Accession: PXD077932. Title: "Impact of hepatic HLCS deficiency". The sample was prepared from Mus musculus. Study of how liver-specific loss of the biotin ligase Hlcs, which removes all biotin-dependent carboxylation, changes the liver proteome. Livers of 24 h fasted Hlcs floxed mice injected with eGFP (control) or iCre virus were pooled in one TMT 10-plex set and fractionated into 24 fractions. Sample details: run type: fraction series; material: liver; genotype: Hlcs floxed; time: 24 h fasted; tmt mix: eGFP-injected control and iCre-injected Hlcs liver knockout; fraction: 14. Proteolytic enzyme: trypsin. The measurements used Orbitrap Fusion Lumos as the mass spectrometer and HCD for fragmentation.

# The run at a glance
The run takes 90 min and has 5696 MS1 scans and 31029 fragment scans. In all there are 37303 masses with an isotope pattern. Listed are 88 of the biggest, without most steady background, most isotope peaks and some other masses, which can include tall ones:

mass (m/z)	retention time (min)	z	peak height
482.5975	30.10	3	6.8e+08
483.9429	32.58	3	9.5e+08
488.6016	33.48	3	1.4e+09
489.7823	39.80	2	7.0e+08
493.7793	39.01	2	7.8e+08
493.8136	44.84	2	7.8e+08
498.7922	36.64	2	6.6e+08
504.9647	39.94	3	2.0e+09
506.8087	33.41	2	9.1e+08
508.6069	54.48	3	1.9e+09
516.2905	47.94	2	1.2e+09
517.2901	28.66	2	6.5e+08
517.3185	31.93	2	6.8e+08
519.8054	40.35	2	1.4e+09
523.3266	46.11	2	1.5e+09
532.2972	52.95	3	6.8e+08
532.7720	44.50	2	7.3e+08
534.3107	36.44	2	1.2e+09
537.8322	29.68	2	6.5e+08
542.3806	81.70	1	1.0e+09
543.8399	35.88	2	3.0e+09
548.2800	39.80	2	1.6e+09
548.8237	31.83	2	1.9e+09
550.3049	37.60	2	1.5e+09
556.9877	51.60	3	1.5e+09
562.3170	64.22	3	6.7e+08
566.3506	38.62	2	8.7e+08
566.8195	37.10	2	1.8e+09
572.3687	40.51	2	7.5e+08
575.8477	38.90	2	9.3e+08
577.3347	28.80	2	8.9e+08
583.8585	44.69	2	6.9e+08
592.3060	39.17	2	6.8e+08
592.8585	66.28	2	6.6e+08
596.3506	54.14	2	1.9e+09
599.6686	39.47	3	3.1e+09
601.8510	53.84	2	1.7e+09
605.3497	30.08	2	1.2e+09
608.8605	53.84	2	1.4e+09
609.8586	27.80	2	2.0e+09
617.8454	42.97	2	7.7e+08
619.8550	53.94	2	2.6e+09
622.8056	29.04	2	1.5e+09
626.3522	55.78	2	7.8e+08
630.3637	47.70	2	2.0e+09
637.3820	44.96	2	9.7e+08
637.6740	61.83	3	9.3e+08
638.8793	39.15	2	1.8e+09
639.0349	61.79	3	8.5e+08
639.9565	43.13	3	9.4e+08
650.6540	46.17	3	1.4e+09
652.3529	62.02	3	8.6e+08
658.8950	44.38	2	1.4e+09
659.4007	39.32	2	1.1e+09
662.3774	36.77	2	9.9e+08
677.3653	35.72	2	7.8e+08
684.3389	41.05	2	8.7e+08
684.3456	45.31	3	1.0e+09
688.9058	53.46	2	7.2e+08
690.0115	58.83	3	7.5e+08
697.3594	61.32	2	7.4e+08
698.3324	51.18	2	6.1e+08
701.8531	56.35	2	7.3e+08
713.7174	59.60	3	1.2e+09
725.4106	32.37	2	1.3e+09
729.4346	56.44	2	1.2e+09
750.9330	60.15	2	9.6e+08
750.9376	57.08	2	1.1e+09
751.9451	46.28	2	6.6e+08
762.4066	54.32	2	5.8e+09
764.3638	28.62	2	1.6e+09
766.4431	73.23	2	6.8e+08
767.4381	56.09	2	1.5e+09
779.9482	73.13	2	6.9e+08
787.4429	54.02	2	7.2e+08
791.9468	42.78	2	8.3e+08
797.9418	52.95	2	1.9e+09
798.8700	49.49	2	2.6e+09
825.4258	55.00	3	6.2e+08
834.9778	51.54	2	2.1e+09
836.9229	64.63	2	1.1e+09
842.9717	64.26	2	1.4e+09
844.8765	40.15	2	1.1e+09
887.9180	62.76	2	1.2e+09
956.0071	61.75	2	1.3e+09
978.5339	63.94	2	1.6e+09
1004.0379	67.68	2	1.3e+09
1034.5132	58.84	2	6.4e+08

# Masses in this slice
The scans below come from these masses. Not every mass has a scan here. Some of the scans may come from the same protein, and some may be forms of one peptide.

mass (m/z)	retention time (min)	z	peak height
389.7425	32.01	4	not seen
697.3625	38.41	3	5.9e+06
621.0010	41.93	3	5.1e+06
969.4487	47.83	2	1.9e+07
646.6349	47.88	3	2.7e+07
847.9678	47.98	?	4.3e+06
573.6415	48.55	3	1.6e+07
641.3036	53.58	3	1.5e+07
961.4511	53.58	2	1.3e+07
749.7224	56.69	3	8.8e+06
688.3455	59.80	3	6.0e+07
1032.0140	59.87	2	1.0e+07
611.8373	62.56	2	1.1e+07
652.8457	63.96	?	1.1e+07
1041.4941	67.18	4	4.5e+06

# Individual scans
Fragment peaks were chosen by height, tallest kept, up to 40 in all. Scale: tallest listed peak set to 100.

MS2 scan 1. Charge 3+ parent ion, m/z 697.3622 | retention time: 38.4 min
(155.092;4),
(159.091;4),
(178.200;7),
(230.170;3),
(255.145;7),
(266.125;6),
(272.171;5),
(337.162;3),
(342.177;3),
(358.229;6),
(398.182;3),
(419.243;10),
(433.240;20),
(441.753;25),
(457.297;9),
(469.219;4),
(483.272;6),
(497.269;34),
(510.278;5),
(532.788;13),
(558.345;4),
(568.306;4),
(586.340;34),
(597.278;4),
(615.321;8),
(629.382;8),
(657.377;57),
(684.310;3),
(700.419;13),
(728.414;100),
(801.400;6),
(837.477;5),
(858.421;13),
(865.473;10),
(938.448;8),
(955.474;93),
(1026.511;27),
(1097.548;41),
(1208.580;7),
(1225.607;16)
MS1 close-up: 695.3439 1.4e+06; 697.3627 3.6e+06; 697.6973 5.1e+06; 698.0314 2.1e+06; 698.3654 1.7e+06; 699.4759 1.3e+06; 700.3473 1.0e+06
Fragment annotation:
272.171  y2 +PR
615.321  y6
801.400  y7 +W
858.421  y8 +G
955.474  y9 +P
1026.511  y10 +A
1097.548  y11 +A
1225.607  y12 +Q
358.229  b2 +[TMT6plex]-GA
457.297  b3 +V
586.340  b4 +E
657.377  b5 +A
728.414  b6 +A
865.473  b7 +H
433.240  b7^2
497.269  b8^2 +Q
532.788  b9^2 +A
568.306  b10^2 +A
255.145  y2-17
342.177  y3-17
938.448  y9-17
1208.580  y12-17
558.345  a4
629.382  a5
700.419  a6
837.477  a7
266.125  int(HQ)
337.162  int(AHQ)
398.182  int(PGWG)
469.219  int(PGWGA)
597.278  int(PGWGAQ)
159.091  Imm-W
230.170  tag ion
What it could be:
1. [TMT6plex]-GAVEAAHQAAPGWGAQSPR - 99%
Source protein: Aldehyde dehydrogenase family 16 member A1 (Aldh16a1, Q571I9)

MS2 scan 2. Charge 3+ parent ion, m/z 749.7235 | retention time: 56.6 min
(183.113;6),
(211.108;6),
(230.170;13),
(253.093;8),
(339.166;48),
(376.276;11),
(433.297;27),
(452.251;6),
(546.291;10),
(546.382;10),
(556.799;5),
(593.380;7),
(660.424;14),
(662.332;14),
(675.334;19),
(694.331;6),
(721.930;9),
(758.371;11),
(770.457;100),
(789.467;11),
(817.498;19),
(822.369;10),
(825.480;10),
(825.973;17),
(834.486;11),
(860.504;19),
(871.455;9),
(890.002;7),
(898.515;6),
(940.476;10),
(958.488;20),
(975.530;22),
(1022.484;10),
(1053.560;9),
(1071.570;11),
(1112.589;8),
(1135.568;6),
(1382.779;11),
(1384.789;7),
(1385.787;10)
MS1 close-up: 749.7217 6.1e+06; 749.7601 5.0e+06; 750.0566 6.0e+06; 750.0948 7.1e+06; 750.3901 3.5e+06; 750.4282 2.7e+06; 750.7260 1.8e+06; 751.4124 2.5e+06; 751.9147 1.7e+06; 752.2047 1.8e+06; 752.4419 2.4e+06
Fragment annotation:
376.276  y1 +K[TMT6plex]
433.297  y2 +G
546.382  y3 +I
660.424  y4 +N
789.467  y5 +E
860.504  y6 +A
975.530  y7 +D
1112.589  y8 +H
556.799  y8^2
546.291  b3 +[TMT6plex]-C[Carbamidomethyl]GV
675.334  b4 +E
822.369  b5 +M[Oxidation]
1022.484  b7 +LS
1135.568  b8 +L
694.331  b10^2 +HD
758.371  b5-64
871.455  b6-64
958.488  b7-64
1071.570  b8-64
230.170  tag ion
What it could be:
1. [TMT6plex]-C[Carbamidomethyl]GVEM[Oxidation]LSLHDAENIGK[TMT6plex] - 99%
Source protein: Long-chain-fatty-acid--CoA ligase 5 (Acsl5, Q8JZR0)

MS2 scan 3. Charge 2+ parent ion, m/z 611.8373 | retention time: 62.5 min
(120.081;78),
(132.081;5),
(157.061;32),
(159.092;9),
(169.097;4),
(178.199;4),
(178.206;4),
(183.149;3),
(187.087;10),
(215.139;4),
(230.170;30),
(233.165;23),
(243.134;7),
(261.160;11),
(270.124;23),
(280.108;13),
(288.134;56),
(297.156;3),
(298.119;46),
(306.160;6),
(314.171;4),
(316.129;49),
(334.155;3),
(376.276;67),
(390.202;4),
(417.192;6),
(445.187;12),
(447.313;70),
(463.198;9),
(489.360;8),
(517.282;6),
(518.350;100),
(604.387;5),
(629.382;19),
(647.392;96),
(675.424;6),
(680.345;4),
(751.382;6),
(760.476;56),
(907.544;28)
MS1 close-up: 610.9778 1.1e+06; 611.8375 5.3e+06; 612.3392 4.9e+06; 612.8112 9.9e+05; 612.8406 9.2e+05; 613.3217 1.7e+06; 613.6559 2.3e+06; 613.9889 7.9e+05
Fragment annotation:
376.276  y1 +K[TMT6plex]
447.313  y2 +A
518.350  y3 +A
647.392  y4 +E
760.476  y5 +L
907.544  y6 +F
316.129  b2 +EW
463.198  b3 +F
629.382  y4-18
298.119  b2-18
445.187  b3-18
288.134  a2
215.139  int(LE-28)
233.165  int(FL-28)
243.134  int(LE)
261.160  int(FL)
306.160  int(WF-28)
314.171  int(LEA)
334.155  int(WF)
390.202  int(FLE)
120.081  Imm-F
159.092  Imm-W
230.170  tag ion
What it could be:
1. EWFLEAAK[TMT6plex] - 99%
Source protein: Glucose-6-phosphate isomerase (Gpi, P06745)

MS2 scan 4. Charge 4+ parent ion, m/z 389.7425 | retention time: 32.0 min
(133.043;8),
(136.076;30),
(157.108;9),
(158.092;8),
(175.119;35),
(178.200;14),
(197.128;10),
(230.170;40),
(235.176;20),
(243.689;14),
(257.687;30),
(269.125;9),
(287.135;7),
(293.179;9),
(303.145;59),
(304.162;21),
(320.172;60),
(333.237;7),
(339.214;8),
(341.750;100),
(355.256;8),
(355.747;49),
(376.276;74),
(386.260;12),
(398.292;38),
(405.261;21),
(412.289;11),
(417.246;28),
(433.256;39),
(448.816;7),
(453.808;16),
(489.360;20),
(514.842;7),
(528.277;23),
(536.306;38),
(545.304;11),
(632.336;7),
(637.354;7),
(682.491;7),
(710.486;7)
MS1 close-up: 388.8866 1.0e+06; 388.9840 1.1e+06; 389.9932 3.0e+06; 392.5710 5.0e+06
Fragment annotation:
175.119  y1 +R
304.162  y2 +E
417.246  y3 +L
545.304  y4 +Q
632.336  y5 +S
257.687  b2^2 +RK[TMT6plex]
710.486  b4 +PV
355.747  b4^2
412.289  b5^2 +L
157.108  y1-18
158.092  y1-17
287.135  y2-17
528.277  y4-17
453.808  b6-18^2
682.491  a4
230.170  tag ion
What it could be:
1. RK[TMT6plex]PVLTSQLER - 99%
Source protein: Aldehyde dehydrogenase family 16 member A1 (Aldh16a1, Q571I9)

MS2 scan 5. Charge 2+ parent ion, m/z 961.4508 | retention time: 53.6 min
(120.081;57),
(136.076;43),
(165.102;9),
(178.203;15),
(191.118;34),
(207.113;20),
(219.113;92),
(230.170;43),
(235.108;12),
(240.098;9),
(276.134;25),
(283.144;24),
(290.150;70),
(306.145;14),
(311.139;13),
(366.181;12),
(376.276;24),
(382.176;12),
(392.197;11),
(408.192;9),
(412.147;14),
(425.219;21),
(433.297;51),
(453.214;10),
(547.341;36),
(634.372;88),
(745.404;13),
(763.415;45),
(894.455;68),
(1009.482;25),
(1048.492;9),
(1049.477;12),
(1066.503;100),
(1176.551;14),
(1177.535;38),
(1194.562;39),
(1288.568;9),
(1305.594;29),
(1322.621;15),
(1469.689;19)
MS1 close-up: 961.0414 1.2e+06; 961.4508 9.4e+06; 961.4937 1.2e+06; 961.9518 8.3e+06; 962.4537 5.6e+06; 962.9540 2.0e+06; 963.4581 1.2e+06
Fragment annotation:
376.276  y1 +K[TMT6plex]
433.297  y2 +G
547.341  y3 +N
634.372  y4 +S
763.415  y5 +E
894.455  y6 +M
1009.482  y7 +D
1066.503  y8 +G
1194.562  y9 +Q
1322.621  y10 +Q
1469.689  y11 +F
219.113  b2 +FA
290.150  b3 +A
453.214  b4 +Y
745.404  y5-18
1048.492  y8-18
1049.477  y8-17
1176.551  y9-18
1177.535  y9-17
1305.594  y10-17
191.118  a2
425.219  a4
207.113  int(AY-28)
235.108  int(AY)
276.134  int(FQ)
283.144  int(YF-28)
306.145  int(AAY)
311.139  int(YF)
382.176  int(AYF)
120.081  Imm-F
136.076  Imm-Y
230.170  tag ion
What it could be:
1. FAAYFQQGDMESNGK[TMT6plex] - 99%
Source protein: Glucose-6-phosphate isomerase (Gpi, P06745)

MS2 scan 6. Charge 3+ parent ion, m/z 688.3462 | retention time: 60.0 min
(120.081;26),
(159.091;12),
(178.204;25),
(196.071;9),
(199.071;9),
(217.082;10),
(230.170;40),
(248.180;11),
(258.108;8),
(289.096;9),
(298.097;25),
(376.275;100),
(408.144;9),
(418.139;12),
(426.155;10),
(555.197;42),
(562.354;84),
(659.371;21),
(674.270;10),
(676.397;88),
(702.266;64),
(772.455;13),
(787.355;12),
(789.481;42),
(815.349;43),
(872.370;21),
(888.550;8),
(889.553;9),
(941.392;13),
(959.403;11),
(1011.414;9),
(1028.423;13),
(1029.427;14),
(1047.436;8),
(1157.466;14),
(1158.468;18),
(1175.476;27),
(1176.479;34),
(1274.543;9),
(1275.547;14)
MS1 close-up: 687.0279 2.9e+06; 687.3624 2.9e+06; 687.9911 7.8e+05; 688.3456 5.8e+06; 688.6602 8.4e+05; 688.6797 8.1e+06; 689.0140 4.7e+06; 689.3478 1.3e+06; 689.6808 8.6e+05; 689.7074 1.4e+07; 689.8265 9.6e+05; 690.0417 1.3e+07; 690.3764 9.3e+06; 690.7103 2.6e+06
Fragment annotation:
376.275  y1 +K[TMT6plex]
562.354  y2 +W
676.397  y3 +N
789.481  y4 +I
888.550  y5 +V
298.097  b2 +HC[Carbamidomethyl]
426.155  b3 +Q
555.197  b4 +E
702.266  b5 +F
815.349  b6 +L
872.370  b7 +G
959.403  b8 +S
1175.476  b10 +SE
1274.543  b11 +V
659.371  y3-17
772.455  y4-17
408.144  b3-18
941.392  b8-18
1028.423  b9-18
1157.466  b10-18
674.270  a5
787.355  a6
199.071  int(SE-18)
217.082  int(SE)
258.108  int(QE)
289.096  int(C[Carbamidomethyl]Q)
418.139  int(C[Carbamidomethyl]QE)
120.081  Imm-F
159.091  Imm-W
230.170  tag ion
1029.427  b9-18+i
1158.468  b10-18+i
1176.479  b10+i
What it could be:
1. HC[Carbamidomethyl]QEFLGSSEVINWK[TMT6plex] - 99%
Source protein: Glycine N-acyltransferase-like protein Keg1 (Keg1, Q9DCY0)

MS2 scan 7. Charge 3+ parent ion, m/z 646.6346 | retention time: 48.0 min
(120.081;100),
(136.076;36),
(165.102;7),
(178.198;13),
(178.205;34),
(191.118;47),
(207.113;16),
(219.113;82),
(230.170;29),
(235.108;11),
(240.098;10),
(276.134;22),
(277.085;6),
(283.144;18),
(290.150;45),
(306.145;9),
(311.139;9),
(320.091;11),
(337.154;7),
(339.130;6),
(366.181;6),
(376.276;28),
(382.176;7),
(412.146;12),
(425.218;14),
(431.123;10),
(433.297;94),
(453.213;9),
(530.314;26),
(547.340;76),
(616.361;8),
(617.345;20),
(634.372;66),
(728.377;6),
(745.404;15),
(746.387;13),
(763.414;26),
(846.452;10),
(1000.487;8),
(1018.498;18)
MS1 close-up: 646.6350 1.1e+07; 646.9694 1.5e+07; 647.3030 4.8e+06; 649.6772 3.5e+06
Against scan 5, the neutral mass is about 15.99 Da heavier. Recurring here: scan 5's b2, b3, b4, y1, y2, y3, y4 and y5.
Fragment annotation:
376.276  y1 +K[TMT6plex]
433.297  y2 +G
547.340  y3 +N
634.372  y4 +S
763.414  y5 +E
219.113  b2 +FA
290.150  b3 +A
453.213  b4 +Y
530.314  y3-17
616.361  y4-18
617.345  y4-17
745.404  y5-18
746.387  y5-17
846.452  y6-64
1018.498  y8-64
191.118  a2
425.218  a4
207.113  int(AY-28)
235.108  int(AY)
276.134  int(FQ)
277.085  int(M[Oxidation]E)
283.144  int(YF-28)
306.145  int(AAY)
311.139  int(YF)
320.091  int(GDM[Oxidation])
382.176  int(AYF)
120.081  Imm-F
136.076  Imm-Y
230.170  tag ion
What it could be:
1. FAAYFQQGDM[Oxidation]ESNGK[TMT6plex] - 99%
Source protein: Glucose-6-phosphate isomerase (Gpi, P06745)

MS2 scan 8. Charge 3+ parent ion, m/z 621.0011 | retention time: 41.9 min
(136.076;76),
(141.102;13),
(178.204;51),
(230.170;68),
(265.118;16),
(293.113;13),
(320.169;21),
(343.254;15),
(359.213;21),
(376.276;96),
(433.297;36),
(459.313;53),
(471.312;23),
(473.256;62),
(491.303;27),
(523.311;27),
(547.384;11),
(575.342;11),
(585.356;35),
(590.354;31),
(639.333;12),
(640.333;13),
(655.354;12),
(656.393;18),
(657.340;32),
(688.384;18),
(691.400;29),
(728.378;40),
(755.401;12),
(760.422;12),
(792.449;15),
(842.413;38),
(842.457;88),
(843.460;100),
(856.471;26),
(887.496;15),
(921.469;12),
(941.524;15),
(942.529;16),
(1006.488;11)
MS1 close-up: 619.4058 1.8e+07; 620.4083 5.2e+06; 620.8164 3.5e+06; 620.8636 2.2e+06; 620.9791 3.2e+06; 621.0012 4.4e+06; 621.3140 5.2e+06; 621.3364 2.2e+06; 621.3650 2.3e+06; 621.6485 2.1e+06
Fragment annotation:
376.276  y1 +K[TMT6plex]
491.303  y2 +D
343.254  b1 +[TMT6plex]-L
471.312  b2 +Q
585.356  b3 +N
656.393  b4 +A
842.457  b6 +AD
941.524  b7 +V
688.384  y4-64
856.471  y6-64
230.170  tag ion
942.529  b7+i
What it could be:
1. [TMT6plex]-LQNAADVPANM[Oxidation]DK[TMT6plex] - 99%
Source protein: Cytosolic purine 5'-nucleotidase (Nt5c2, Q3V1L4)

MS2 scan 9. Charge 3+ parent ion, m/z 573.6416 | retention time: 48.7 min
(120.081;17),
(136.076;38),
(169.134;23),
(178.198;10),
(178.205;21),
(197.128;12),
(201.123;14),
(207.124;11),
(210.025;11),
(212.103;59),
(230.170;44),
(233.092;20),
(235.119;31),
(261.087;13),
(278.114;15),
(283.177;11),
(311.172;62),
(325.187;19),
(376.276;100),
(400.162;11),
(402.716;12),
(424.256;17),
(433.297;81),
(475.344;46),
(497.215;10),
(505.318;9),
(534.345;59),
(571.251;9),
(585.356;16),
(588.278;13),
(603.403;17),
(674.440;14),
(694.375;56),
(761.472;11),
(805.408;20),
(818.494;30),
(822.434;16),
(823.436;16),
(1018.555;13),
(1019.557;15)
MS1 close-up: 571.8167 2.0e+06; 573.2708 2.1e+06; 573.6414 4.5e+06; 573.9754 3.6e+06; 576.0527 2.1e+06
Fragment annotation:
376.276  y1 +K[TMT6plex]
433.297  y2 +G
534.345  y3 +T
694.375  y4 +C[Carbamidomethyl]
822.434  y5 +Q
1018.555  y7 +PV
278.114  b2 +YN
588.278  b5 +PNV
805.408  y5-17
402.716  y5-18^2
261.087  b2-17
571.251  b5-17
169.134  int(PV-28)
197.128  int(PV)
212.103  int(NP)
311.172  int(PNV)
325.187  int(PVQ)
424.256  int(PNVL)
136.076  Imm-Y
230.170  tag ion
823.436  y5+i
1019.557  y7+i
What it could be:
1. YNPNVLPVQC[Carbamidomethyl]TGK[TMT6plex] - 99%
Source protein: Sodium/potassium-transporting ATPase subunit beta-1 (Atp1b1, P14094)

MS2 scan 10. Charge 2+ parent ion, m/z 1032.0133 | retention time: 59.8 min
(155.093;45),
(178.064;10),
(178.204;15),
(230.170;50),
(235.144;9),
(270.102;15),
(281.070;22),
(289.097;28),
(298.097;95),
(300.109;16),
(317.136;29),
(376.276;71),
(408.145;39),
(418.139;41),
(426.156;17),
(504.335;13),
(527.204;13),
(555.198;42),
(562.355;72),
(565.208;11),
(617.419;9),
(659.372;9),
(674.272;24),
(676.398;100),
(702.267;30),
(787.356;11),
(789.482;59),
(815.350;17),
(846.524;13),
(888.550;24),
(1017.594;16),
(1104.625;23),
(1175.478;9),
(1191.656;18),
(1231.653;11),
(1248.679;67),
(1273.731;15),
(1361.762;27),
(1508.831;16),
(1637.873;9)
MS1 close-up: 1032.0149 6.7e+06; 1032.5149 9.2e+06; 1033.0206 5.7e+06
The same neutral mass as scan 6, in a different charge state and at about the same time. Shared peaks include scan 6's b5, b6, b10, y1, y2, y3, y4 and y5.
Fragment annotation:
376.276  y1 +K[TMT6plex]
562.355  y2 +W
676.398  y3 +N
789.482  y4 +I
888.550  y5 +V
1017.594  y6 +E
1104.625  y7 +S
1191.656  y8 +S
1248.679  y9 +G
1361.762  y10 +L
1508.831  y11 +F
1637.873  y12 +E
298.097  b2 +HC[Carbamidomethyl]
426.156  b3 +Q
555.198  b4 +E
702.267  b5 +F
815.350  b6 +L
1175.478  b10
659.372  y3-17
1231.653  y9-17
408.145  b3-18
270.102  a2
527.204  a4
674.272  a5
787.356  a6
289.097  int(C[Carbamidomethyl]Q)
418.139  int(C[Carbamidomethyl]QE)
565.208  int(C[Carbamidomethyl]QEF)
230.170  tag ion
What it could be:
1. HC[Carbamidomethyl]QEFLGSSEVINWK[TMT6plex] - 99%
Source protein: Glycine N-acyltransferase-like protein Keg1 (Keg1, Q9DCY0)

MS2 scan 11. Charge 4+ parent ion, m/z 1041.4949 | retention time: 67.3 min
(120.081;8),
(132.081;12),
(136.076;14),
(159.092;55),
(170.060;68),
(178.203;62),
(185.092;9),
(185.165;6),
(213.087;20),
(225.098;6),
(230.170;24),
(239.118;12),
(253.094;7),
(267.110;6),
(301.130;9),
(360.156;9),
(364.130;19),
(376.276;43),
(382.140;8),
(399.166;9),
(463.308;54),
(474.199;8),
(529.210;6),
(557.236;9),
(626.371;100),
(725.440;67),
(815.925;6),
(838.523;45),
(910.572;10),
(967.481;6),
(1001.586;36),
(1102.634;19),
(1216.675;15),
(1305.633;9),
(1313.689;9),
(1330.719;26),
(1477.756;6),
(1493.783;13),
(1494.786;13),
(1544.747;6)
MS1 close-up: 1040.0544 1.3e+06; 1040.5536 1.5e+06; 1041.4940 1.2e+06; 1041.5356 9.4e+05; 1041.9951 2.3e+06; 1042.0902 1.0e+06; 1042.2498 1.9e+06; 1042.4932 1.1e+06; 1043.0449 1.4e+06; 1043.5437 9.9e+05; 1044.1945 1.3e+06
Fragment annotation:
376.276  y1 +K[TMT6plex]
463.308  y2 +S
626.371  y3 +Y
725.440  y4 +V
838.523  y5 +L
1001.586  y6 +Y
1102.634  y7 +T
1216.675  y8 +N
1330.719  y9 +N
1493.783  y10 +Y
815.925  y11^2 +H
399.166  b3 +WPD
1313.689  y9-17
185.092  int(PD-28)
213.087  int(PD)
225.098  int(DH-28)
253.094  int(DH)
301.130  int(HY)
360.156  int(PDF)
474.199  int(PDFN)
120.081  Imm-F
136.076  Imm-Y
159.092  Imm-W
230.170  tag ion
1494.786  y10+i
What it could be:
1. WPDFNTVVIRPQEEDM[Oxidation]TDDLDHYNNTYLVYSK[TMT6plex] - 85%
Source protein: Glycine N-acyltransferase-like protein Keg1 (Keg1, Q9DCY0)

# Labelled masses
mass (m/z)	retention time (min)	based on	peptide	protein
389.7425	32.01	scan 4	RK[TMT6plex]PVLTSQLER	Aldh16a1
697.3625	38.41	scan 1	[TMT6plex]-GAVEAAHQAAPGWGAQSPR	Aldh16a1
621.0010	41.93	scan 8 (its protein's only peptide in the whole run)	[TMT6plex]-LQNAADVPANM[Oxidation]DK[TMT6plex]	Nt5c2 (rests on one peptide)
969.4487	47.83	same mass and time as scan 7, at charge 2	FAAYFQQGDM[Oxidation]ESNGK[TMT6plex]	Gpi
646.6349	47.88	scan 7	FAAYFQQGDM[Oxidation]ESNGK[TMT6plex]	Gpi
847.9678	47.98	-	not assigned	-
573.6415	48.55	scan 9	YNPNVLPVQC[Carbamidomethyl]TGK[TMT6plex]	Atp1b1
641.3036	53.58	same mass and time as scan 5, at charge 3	FAAYFQQGDMESNGK[TMT6plex]	Gpi
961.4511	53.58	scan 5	FAAYFQQGDMESNGK[TMT6plex]	Gpi
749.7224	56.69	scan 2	[TMT6plex]-C[Carbamidomethyl]GVEM[Oxidation]LSLHDAENIGK[TMT6plex]	Acsl5
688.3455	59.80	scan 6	HC[Carbamidomethyl]QEFLGSSEVINWK[TMT6plex]	Keg1
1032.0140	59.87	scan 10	HC[Carbamidomethyl]QEFLGSSEVINWK[TMT6plex]	Keg1
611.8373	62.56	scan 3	EWFLEAAK[TMT6plex]	Gpi
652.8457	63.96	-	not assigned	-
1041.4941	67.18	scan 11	WPDFNTVVIRPQEEDM[Oxidation]TDDLDHYNNTYLVYSK[TMT6plex]	Keg1

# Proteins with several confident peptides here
- Scans 1 and 4: 2 peptides of Aldehyde dehydrogenase family 16 member A1 (Aldh16a1, Q571I9). These scans cover residues 568-586 and 602-612 of its 802 residues.
- Scans 3, 5 and 7: 2 peptides of Glucose-6-phosphate isomerase (Gpi, P06745). These scans cover residues 227-234 and 348-362 of its 558 residues.
- Scans 6, 10 and 11: 2 peptides of Glycine N-acyltransferase-like protein Keg1 (Keg1, Q9DCY0). These scans cover residues 49-80 and 84-98 of its 295 residues.